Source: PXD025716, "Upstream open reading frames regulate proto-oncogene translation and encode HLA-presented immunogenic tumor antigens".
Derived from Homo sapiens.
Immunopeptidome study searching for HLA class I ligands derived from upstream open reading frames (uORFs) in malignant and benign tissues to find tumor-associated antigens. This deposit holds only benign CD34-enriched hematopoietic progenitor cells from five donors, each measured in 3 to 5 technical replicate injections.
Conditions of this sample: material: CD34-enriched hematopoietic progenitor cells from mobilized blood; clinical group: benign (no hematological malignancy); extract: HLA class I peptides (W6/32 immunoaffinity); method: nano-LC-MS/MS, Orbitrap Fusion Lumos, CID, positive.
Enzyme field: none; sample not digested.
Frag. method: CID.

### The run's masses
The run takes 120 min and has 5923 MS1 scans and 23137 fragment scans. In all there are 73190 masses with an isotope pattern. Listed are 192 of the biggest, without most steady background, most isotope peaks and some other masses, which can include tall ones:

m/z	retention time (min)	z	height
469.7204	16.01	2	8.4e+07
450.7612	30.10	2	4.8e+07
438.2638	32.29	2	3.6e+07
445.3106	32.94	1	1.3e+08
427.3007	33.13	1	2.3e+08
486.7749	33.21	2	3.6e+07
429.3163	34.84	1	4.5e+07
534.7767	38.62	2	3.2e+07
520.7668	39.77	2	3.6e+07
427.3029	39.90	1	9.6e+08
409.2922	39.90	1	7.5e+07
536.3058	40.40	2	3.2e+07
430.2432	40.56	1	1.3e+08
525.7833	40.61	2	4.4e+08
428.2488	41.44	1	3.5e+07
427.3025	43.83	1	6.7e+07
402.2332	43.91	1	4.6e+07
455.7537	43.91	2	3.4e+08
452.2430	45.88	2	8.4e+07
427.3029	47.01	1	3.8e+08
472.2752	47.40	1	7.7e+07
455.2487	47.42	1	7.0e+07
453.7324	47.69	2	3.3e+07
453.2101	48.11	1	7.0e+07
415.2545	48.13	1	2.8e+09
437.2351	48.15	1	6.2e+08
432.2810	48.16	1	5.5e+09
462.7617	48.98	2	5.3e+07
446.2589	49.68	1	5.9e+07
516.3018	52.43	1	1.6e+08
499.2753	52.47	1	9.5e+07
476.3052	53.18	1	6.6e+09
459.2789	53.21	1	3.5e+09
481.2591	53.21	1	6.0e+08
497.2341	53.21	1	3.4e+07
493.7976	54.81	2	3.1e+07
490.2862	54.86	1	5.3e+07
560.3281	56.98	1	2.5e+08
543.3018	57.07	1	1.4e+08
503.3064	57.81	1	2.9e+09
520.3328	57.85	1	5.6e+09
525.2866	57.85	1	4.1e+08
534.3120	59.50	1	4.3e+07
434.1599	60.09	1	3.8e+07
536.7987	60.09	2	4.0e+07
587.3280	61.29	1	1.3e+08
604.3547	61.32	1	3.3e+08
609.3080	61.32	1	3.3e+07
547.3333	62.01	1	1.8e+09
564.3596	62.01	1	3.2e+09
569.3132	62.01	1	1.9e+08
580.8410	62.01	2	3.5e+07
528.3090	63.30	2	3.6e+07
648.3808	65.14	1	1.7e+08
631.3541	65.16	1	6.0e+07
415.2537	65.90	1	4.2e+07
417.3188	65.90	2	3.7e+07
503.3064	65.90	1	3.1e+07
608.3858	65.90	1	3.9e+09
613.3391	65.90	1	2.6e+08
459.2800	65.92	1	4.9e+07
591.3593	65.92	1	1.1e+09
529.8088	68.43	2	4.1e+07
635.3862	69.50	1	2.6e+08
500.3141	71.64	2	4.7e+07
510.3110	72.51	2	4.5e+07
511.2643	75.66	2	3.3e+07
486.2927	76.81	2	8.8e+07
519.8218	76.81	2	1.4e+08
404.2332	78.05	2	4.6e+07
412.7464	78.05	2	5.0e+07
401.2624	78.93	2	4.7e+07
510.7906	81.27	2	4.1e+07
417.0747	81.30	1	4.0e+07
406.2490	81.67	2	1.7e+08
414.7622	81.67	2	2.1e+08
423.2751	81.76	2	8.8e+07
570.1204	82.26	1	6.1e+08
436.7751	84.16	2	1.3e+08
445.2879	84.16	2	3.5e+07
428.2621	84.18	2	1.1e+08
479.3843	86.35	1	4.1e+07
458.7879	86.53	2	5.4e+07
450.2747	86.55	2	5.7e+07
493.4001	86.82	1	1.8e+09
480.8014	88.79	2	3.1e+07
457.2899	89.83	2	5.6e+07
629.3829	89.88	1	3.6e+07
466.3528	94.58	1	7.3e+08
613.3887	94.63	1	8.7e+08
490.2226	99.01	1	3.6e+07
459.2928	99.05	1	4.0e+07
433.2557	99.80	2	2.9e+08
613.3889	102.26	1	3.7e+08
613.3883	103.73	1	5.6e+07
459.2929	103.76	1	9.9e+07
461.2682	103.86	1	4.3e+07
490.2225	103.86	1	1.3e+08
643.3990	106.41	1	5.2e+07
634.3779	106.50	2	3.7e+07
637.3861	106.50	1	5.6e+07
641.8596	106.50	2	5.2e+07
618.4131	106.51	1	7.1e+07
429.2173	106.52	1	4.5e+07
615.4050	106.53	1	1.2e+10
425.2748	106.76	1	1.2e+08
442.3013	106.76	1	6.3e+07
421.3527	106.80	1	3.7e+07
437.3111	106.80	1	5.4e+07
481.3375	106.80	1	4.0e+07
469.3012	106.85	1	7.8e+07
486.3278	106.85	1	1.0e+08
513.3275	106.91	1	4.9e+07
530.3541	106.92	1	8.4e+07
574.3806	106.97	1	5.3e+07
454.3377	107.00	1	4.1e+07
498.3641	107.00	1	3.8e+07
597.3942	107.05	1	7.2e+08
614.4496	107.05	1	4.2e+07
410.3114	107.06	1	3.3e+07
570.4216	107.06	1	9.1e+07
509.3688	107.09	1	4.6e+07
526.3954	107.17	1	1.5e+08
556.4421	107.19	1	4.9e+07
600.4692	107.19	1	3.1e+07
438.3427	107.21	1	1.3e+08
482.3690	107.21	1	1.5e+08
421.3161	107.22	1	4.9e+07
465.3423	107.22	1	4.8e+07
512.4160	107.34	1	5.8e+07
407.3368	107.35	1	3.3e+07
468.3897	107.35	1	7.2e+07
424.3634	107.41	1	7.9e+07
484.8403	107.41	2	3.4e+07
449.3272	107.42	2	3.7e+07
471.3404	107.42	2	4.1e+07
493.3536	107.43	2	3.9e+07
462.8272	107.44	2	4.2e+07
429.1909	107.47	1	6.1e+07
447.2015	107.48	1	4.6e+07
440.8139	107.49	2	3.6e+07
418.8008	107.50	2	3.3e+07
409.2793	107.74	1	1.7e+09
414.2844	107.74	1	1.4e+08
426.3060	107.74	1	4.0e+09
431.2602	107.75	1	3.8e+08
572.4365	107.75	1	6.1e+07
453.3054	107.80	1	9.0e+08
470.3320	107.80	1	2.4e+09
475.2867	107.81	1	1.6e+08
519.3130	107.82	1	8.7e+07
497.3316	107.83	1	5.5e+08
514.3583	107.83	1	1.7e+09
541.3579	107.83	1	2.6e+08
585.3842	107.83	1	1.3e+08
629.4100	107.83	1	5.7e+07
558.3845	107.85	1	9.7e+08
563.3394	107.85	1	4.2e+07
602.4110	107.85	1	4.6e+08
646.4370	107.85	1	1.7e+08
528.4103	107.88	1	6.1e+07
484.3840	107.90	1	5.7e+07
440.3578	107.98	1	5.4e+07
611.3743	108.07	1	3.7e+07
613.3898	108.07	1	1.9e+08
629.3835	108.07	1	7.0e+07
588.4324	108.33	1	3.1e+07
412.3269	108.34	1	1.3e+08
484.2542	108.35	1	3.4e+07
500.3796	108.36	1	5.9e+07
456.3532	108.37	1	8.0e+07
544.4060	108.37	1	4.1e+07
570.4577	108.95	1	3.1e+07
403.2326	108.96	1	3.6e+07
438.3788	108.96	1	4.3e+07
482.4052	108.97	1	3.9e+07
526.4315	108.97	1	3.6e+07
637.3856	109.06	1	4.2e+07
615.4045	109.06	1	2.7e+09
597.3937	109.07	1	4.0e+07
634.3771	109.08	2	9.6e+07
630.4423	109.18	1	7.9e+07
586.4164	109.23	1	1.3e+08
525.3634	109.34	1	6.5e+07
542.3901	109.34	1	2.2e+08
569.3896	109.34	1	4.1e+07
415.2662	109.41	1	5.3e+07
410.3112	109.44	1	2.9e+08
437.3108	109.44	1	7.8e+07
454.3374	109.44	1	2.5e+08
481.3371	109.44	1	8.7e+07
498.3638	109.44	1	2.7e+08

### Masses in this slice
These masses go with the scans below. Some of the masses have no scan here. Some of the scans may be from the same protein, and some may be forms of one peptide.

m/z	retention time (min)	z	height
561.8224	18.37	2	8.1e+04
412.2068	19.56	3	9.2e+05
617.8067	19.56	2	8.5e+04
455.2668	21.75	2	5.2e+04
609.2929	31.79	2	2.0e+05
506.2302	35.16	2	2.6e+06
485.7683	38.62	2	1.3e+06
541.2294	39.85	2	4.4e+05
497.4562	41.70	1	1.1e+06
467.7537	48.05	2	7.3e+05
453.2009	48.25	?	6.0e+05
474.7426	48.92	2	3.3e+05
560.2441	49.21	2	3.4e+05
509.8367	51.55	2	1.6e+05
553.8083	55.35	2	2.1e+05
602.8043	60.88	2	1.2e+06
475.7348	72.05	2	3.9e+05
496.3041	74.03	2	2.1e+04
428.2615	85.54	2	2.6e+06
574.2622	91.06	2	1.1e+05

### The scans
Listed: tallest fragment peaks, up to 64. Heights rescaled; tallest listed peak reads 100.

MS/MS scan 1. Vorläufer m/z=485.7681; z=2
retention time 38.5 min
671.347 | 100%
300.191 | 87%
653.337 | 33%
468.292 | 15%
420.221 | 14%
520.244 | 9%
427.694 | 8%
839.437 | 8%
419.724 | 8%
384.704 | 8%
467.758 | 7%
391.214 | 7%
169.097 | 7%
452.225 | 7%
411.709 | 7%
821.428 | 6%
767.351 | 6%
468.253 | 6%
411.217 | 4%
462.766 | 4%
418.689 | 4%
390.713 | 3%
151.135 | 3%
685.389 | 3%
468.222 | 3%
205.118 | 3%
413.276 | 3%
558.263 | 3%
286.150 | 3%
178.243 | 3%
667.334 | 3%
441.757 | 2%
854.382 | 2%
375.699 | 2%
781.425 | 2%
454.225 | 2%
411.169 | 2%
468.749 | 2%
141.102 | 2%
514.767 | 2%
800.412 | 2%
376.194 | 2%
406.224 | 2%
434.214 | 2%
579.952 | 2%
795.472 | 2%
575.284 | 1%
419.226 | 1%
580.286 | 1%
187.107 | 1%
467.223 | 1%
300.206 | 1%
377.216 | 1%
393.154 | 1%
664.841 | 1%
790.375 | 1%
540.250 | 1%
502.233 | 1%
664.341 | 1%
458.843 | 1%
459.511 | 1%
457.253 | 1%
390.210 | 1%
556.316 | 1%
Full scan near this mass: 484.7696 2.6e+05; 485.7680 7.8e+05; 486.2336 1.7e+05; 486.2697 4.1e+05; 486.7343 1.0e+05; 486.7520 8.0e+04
Interpreted peaks: 141.102: int PA-CO, 169.097: int PA, 286.150: b2, 300.191: y3, 375.699: b7-H2O(2+), 376.194: b7-NH3(2+), 384.704: b7(2+), 411.217: b8-H2O(2+), 411.709: b8-NH3(2+), 413.276: y4, 420.221: b8(2+), 540.250: b5-H2O, 558.263: b5, 653.337: b6-H2O, 671.347: b6, 685.389: y7, 821.428: b8-H2O, 839.437: b8
Ranked matches:
  ERTGNIPAL [very high]

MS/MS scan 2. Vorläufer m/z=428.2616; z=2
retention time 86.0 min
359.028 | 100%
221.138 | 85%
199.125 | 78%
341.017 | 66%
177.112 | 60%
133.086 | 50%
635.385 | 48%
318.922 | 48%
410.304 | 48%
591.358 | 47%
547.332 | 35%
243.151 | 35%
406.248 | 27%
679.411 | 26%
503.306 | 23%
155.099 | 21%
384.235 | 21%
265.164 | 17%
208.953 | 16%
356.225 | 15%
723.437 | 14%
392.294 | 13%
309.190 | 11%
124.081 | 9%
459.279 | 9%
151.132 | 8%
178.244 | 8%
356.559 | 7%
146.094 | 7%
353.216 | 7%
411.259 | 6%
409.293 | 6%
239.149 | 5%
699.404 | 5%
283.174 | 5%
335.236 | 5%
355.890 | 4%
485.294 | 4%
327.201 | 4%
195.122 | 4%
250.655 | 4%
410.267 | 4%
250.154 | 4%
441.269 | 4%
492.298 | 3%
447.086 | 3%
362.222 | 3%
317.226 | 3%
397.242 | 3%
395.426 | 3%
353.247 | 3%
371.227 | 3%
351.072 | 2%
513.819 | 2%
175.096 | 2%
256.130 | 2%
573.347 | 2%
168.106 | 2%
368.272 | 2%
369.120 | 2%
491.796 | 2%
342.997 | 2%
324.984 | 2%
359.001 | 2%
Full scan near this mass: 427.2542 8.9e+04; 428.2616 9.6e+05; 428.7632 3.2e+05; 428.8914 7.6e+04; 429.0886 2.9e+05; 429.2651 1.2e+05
Interpreted peaks: no assignments
Ranked matches: no confident match

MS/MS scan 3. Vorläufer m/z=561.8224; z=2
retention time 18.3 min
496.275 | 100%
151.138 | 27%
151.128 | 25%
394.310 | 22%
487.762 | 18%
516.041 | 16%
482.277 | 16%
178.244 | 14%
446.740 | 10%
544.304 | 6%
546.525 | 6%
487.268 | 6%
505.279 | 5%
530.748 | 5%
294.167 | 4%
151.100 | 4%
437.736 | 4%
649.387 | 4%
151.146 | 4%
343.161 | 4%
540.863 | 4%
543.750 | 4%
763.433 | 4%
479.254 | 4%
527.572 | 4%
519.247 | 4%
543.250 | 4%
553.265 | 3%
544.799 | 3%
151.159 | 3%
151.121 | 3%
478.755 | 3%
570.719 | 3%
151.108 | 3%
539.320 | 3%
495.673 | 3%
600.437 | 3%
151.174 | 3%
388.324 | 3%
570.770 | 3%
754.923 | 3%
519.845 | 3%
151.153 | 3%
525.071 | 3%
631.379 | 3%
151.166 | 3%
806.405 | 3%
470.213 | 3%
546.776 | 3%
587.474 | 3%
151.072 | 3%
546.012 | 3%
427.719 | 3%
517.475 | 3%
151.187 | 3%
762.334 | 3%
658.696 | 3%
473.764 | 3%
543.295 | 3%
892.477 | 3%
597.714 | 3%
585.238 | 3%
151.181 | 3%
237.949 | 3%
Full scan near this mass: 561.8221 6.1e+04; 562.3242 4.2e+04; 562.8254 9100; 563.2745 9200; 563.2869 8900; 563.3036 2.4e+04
Interpreted peaks: 294.167: b2, 343.161: int NEV, 437.736: b7-H2O(2+), 446.740: b7(2+), 487.268: b8-H2O(2+), 487.762: b8-NH3(2+), 496.275: b8(2+), 631.379: b5-H2O, 649.387: b5, 763.433: b6, 892.477: b7
Ranked matches:
  HRNKINEVL [high]

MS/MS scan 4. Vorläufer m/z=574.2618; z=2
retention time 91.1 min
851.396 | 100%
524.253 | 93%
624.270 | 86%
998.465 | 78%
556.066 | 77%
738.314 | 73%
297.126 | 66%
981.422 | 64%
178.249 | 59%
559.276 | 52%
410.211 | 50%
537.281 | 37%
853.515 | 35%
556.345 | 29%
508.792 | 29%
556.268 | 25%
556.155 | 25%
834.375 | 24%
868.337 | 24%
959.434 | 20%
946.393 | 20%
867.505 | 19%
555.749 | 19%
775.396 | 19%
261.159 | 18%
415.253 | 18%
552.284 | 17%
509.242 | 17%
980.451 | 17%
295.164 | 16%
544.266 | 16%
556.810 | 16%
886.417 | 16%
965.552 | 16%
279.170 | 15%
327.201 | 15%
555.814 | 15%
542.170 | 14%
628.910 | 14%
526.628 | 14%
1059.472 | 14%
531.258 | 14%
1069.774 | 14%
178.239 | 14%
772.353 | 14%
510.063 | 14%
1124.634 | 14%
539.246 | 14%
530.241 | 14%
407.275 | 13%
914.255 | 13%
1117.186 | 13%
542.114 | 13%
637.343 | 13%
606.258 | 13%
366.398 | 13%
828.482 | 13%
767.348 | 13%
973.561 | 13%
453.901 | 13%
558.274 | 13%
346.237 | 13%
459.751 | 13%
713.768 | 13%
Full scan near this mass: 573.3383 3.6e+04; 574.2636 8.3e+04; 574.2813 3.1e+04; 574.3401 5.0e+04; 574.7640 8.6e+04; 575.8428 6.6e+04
Interpreted peaks: 297.126: y2, 410.211: y3, 524.253: y4, 606.258: b5-H2O, 624.270: b5, 637.343: y5, 738.314: b6, 834.375: b7-NH3, 851.396: b7, 980.451: b8-H2O, 998.465: b8
Ranked matches:
  YMDTLNIFM [very high]

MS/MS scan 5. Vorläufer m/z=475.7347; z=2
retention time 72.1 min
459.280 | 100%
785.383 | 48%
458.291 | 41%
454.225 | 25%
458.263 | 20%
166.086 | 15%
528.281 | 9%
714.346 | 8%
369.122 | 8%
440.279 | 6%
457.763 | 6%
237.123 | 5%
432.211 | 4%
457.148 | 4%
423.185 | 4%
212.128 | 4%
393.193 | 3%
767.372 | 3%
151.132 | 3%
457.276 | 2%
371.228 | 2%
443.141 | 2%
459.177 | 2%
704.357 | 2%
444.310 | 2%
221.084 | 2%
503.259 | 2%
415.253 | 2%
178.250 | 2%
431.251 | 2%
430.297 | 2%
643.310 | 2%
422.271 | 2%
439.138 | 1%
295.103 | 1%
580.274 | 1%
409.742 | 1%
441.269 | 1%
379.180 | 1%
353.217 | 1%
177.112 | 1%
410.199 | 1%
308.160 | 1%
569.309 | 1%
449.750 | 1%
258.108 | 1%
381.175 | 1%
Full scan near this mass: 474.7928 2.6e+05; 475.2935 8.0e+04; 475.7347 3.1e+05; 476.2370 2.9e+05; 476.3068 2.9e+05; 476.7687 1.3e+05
Interpreted peaks: 166.086: y1, 237.123: y2, 258.108: int DAA, 308.160: y3, 423.185: y4, 528.281: b5, 643.310: b6, 714.346: b7, 767.372: b8-H2O, 785.383: b8
Ranked matches:
  FPSPVDAAF [very high]

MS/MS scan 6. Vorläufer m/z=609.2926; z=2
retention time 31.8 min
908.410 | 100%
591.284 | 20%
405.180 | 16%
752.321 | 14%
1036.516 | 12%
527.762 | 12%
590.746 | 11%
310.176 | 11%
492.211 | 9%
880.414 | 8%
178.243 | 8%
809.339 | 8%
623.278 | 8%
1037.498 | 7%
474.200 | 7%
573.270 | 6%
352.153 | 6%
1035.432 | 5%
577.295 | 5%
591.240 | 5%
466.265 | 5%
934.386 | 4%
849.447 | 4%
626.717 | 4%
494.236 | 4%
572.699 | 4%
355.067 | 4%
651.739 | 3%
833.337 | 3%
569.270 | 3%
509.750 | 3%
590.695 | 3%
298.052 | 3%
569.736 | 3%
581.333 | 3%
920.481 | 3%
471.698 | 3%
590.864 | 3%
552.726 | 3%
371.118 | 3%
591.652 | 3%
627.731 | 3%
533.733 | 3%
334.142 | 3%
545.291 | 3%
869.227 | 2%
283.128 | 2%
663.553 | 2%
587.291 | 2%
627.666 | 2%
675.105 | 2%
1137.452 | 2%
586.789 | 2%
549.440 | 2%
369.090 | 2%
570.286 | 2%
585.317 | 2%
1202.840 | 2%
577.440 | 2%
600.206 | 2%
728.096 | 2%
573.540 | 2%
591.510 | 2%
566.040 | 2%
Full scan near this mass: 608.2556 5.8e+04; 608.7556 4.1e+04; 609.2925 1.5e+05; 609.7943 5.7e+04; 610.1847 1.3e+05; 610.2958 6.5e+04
Interpreted peaks: 310.176: y2, 466.265: y4, 494.236: b4, 509.750: b9-H2O(2+), 577.295: y5-H2O, 623.278: b5, 752.321: b6, 809.339: b7, 880.414: a8, 908.410: b8
Ranked matches:
  [Gln->pyro-Glu]-QPREEEGVKY [very high]

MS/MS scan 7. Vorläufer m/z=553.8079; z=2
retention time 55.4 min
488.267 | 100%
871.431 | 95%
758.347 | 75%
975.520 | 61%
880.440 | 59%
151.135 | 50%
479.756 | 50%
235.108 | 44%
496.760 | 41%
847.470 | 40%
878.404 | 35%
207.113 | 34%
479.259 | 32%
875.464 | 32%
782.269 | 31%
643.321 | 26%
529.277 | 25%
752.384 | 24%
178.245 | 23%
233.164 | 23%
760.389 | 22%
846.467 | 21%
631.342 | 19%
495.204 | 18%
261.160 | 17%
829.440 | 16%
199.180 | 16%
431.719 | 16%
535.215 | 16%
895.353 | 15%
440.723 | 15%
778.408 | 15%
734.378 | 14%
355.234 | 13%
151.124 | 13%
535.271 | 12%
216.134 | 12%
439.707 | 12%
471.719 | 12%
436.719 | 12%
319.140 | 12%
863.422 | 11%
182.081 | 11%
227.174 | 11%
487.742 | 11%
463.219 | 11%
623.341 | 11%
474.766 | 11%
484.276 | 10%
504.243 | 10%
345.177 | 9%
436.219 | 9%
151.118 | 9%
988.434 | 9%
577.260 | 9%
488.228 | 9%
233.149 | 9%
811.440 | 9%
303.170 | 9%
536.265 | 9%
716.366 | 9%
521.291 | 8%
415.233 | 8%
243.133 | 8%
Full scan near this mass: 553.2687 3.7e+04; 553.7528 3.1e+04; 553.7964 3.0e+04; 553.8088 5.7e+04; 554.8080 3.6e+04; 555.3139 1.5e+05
Interpreted peaks: 199.180: a2, 227.174: b2, 243.133: y2-NH3, 355.234: b3, 484.276: b4, 623.341: y5, 734.378: y6-H2O, 752.384: y6, 829.440: b7-H2O, 863.422: y7-NH3, 880.440: y7, 975.520: b8
Ranked matches:
  IIQEIYSQI [low]
  ILQAEKYEL [very low]
The evidence is split between these peptides.

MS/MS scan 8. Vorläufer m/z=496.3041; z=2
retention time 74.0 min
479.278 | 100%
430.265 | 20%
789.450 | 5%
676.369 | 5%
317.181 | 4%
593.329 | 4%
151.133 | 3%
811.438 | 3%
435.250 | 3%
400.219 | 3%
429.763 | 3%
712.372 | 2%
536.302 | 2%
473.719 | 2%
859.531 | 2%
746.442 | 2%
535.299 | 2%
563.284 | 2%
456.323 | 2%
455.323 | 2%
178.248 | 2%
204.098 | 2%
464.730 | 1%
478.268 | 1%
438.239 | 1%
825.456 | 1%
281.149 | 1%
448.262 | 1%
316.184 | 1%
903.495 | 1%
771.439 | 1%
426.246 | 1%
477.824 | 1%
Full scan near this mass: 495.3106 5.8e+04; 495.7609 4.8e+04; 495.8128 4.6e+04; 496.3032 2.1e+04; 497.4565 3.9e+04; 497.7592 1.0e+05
Interpreted peaks: no assignments
Ranked matches: unidentified

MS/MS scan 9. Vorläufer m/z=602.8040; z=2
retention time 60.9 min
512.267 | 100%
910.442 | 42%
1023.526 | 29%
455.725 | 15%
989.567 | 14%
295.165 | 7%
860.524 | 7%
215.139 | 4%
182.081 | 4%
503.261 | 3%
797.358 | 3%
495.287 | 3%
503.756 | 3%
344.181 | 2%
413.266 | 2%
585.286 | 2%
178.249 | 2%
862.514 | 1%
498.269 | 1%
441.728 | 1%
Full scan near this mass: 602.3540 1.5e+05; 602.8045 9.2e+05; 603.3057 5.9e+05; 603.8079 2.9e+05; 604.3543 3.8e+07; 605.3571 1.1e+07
Interpreted peaks: 182.081: y1, 295.165: y2, 455.725: b8(2+), 503.261: b9-H2O(2+), 503.756: b9-NH3(2+), 512.267: b9(2+), 797.358: b7, 910.442: b8, 1023.526: b9
Ranked matches:
  HPFVDSNLLY [high]

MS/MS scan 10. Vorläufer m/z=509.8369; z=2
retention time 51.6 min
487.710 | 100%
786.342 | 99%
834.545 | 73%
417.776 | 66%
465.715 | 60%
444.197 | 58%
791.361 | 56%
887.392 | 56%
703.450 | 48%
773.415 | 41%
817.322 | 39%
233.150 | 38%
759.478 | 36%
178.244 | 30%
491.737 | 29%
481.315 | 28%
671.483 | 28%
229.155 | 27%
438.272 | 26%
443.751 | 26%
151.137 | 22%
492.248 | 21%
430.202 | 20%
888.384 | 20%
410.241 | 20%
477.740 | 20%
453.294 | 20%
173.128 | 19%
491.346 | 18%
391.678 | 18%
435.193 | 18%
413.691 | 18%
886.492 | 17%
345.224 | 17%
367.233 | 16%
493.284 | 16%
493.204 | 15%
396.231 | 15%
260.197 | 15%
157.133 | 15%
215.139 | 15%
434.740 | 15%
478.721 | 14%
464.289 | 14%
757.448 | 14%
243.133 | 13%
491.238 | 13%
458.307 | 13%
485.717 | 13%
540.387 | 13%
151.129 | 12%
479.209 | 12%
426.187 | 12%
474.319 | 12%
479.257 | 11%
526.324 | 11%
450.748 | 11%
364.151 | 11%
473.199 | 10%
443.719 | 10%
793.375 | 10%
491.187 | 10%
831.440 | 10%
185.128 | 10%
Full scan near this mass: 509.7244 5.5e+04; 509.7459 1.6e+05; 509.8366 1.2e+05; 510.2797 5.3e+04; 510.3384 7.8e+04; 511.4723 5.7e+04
Interpreted peaks: 157.133: a2, 185.128: b2, 260.197: y2, 417.776: y7(2+), 474.319: y8(2+), 671.483: y6, 759.478: b7, 834.545: y7
Ranked matches:
  ALYGKLLKL [high]

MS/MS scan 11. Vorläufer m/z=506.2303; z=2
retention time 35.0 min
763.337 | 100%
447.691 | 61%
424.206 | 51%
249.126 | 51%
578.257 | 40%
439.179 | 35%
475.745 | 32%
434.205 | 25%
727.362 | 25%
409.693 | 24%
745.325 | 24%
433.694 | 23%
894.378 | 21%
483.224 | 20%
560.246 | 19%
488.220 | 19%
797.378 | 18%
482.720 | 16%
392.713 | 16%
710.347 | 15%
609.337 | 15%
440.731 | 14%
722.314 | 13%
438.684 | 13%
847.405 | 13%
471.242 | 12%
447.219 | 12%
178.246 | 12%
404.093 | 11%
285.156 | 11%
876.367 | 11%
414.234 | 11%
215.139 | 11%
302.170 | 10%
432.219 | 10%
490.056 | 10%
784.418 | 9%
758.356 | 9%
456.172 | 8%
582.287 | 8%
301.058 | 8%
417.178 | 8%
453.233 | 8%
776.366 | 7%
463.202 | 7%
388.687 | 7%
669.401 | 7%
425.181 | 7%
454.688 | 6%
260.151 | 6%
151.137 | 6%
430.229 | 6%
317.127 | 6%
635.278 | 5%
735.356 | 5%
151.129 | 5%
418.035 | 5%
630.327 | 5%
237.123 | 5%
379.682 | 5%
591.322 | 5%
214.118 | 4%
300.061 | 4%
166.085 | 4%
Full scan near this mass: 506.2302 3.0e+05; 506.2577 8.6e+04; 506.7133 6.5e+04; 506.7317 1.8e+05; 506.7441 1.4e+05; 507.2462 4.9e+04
Interpreted peaks: 249.126: y2, 285.156: int VGQ, 317.127: int GQM, 417.178: y4-NH3, 434.205: y4, 438.684: b8-H2O(2+), 439.179: b8-NH3(2+), 447.691: b8(2+), 560.246: b5-H2O, 578.257: b5, 630.327: y6, 635.278: b6, 745.325: b7-H2O, 763.337: b7, 876.367: b8-H2O, 894.378: b8
Ranked matches:
  EHDPVGQMV [very high]

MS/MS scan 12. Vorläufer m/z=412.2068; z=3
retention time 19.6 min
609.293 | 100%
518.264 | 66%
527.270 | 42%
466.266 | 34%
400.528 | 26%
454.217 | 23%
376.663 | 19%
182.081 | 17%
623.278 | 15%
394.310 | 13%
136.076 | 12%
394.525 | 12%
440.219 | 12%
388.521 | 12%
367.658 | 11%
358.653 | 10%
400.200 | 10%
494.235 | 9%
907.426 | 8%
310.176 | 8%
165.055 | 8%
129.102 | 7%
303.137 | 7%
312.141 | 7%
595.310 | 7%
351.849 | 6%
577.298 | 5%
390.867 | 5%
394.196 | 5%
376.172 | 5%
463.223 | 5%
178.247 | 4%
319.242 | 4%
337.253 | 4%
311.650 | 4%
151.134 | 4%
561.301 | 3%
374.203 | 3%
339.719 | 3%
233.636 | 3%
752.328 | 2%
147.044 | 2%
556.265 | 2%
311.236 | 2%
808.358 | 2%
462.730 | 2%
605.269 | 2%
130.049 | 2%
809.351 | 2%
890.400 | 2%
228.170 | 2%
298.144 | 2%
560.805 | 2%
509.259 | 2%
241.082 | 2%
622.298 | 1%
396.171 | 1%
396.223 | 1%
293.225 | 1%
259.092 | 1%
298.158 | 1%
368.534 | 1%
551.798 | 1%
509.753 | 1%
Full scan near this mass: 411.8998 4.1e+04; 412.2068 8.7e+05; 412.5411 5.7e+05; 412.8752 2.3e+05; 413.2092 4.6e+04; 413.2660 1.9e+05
Interpreted peaks: 136.076: immonium Y, 182.081: y1, 228.170: int VK, 233.636: y4(2+), 241.082: int EE-H2O, 259.092: int EE, 298.158: y5(2+), 310.176: y2, 311.650: b5-H2O(2+), 312.141: b5-NH3(2+), 376.172: b6-H2O(2+), 376.663: b6-NH3(2+), 454.217: b8-H2O(2+), 463.223: b8(2+), 466.266: y4, 494.235: b4-NH3, 518.264: b9-H2O(2+), 527.270: b9(2+), 577.298: y5-H2O, 595.310: y5, 622.298: b5-H2O, 623.278: b5-NH3, 752.328: b6-NH3, 808.358: b7-H2O, 907.426: b8-H2O
Ranked matches:
  QPREEEGVKY [high]

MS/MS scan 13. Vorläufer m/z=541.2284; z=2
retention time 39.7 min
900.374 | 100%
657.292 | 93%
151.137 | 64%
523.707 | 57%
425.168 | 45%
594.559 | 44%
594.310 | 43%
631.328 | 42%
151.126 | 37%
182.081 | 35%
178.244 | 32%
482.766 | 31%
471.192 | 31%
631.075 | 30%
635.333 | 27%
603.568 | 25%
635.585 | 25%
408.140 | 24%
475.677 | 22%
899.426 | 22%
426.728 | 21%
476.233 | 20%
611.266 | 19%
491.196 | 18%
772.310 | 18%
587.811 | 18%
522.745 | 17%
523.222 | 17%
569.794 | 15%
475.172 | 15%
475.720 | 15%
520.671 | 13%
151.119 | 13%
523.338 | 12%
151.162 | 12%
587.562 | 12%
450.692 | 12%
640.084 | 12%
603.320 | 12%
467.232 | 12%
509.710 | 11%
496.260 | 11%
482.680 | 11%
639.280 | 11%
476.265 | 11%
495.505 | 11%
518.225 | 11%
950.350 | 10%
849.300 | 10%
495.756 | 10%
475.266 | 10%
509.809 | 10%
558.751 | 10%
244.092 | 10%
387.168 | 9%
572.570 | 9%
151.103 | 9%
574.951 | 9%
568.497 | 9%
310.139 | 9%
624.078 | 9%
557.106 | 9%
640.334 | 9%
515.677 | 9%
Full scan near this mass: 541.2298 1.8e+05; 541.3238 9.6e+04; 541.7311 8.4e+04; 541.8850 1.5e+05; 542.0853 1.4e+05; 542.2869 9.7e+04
Interpreted peaks: 182.081: y1, 310.139: y2, 408.140: y3-NH3, 425.168: y3, 471.192: b4, 611.266: y5, 639.280: b6-H2O, 657.292: b6, 772.310: b7, 900.374: b8
Ranked matches:
  M[Oxidation]PPESVDQY [very high]

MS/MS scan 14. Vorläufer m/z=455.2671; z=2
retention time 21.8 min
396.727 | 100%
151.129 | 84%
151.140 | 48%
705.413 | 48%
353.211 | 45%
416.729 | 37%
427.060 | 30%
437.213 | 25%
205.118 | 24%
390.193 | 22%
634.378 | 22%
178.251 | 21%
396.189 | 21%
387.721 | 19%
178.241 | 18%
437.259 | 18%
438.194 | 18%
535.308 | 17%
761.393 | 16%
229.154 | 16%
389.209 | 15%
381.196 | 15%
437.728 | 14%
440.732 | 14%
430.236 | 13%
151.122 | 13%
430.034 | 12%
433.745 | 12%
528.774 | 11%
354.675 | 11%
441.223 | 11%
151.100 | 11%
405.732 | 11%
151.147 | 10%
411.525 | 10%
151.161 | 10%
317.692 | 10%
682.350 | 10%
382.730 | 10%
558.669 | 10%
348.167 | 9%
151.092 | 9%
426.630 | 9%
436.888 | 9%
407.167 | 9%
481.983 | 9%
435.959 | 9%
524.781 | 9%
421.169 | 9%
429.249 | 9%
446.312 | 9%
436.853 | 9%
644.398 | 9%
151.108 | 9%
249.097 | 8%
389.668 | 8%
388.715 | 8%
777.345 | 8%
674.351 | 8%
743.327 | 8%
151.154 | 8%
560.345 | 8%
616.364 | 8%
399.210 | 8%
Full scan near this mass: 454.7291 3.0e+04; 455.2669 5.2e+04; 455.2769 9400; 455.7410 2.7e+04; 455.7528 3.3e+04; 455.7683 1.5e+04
Interpreted peaks: 205.118: y2, 317.692: b5(2+), 353.211: b6(2+), 387.721: b7-H2O(2+), 396.727: b7(2+), 535.308: b4, 616.364: y6, 634.378: b5, 705.413: b6
Ranked matches:
  HRLQVASV [very high]

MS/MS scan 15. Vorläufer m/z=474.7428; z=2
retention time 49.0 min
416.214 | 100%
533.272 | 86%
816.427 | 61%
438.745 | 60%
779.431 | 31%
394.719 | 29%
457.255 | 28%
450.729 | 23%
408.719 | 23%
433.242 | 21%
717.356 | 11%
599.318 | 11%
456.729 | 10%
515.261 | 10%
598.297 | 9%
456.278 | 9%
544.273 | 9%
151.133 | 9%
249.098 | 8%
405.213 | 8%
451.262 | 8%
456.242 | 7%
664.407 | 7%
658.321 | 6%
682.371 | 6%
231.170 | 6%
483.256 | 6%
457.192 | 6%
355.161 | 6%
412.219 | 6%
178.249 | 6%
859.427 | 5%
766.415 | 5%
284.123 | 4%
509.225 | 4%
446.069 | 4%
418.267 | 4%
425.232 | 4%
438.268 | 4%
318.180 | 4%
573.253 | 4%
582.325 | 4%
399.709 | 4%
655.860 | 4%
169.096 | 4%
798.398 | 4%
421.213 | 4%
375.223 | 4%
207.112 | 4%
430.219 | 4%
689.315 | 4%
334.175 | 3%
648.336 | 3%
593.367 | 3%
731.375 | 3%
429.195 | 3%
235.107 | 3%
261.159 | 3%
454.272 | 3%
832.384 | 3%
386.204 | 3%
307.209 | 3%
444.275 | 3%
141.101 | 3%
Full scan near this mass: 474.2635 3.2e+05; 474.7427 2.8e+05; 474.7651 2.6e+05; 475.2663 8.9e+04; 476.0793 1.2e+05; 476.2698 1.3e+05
Interpreted peaks: 318.180: b3, 405.213: b4, 416.214: y4, 515.261: b5-H2O, 533.272: b5, 544.273: y5, 731.375: b7, 859.427: b8
Ranked matches:
  GLFSQPTQA [low]
  QIYQPTQA [low]
The evidence is split between these peptides.

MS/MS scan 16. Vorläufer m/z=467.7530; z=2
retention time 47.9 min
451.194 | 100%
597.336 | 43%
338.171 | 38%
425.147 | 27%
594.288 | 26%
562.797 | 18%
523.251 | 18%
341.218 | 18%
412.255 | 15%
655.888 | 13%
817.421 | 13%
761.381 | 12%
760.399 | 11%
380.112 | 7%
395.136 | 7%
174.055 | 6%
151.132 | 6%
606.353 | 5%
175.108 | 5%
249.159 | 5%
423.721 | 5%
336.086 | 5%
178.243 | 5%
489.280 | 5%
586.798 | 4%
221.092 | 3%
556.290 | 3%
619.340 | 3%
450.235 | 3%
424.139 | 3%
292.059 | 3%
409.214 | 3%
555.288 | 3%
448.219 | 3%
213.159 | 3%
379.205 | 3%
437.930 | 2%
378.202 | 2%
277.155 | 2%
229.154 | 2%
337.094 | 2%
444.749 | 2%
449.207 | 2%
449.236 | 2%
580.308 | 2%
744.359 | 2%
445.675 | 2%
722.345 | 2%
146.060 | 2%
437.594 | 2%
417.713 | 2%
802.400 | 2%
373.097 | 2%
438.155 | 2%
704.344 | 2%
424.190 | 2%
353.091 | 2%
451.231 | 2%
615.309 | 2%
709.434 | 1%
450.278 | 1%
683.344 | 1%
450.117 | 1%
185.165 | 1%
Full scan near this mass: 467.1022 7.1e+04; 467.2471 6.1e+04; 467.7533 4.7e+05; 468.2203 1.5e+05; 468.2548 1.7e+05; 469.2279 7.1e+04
Interpreted peaks: 175.108: y2, 185.165: a2, 213.159: b2, 338.171: y3, 341.218: b3, 412.255: b4, 448.219: y4-H2O, 449.207: y4-NH3, 523.251: y5, 580.308: b6-NH3, 594.288: y6, 597.336: b6, 722.345: y7, 760.399: b7, 817.421: b8
Ranked matches:
  VLQAGQYGV [very high]

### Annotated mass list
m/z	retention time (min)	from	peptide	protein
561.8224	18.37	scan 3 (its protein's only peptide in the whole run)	HRNKINEVL	CEP152 (rests on one peptide)
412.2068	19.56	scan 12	QPREEEGVKY	DEPTOR
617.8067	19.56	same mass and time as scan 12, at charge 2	QPREEEGVKY	DEPTOR
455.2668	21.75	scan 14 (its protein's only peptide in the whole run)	HRLQVASV	CASTOR2 (rests on one peptide)
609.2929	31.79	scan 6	[Gln->pyro-Glu]-QPREEEGVKY	DEPTOR
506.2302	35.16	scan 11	EHDPVGQMV	CSE1L
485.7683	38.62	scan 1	ERTGNIPAL	CSE1L
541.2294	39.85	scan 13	M[Oxidation]PPESVDQY	CSE1L
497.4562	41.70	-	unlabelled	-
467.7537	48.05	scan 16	VLQAGQYGV	DNMT1
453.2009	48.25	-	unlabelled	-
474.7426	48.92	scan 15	GLFSQPTQA (uncertain)	NUP54, if the peptide is right
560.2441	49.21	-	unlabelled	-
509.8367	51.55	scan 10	ALYGKLLKL	VPS13B
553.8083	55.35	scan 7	IIQEIYSQI (uncertain)	-
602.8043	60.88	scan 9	HPFVDSNLLY	DEPTOR
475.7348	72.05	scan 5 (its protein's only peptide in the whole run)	FPSPVDAAF	HPX (rests on one peptide)
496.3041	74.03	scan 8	unlabelled	-
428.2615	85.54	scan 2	unlabelled	-
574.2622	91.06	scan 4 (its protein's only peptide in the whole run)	YMDTLNIFM	GHITM (rests on one peptide)

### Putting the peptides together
- Scans 1, 11 and 13: 3 peptides of Exportin-2 (CSE1L, P55060). These scans cover residues 696-704, 758-766 and 913-921 of its 971 residues.
- Scans 6, 9 and 12: 2 peptides of DEP domain-containing mTOR-interacting protein (DEPTOR, Q8TB45). These scans cover residues 152-161 and 206-215 of its 409 residues.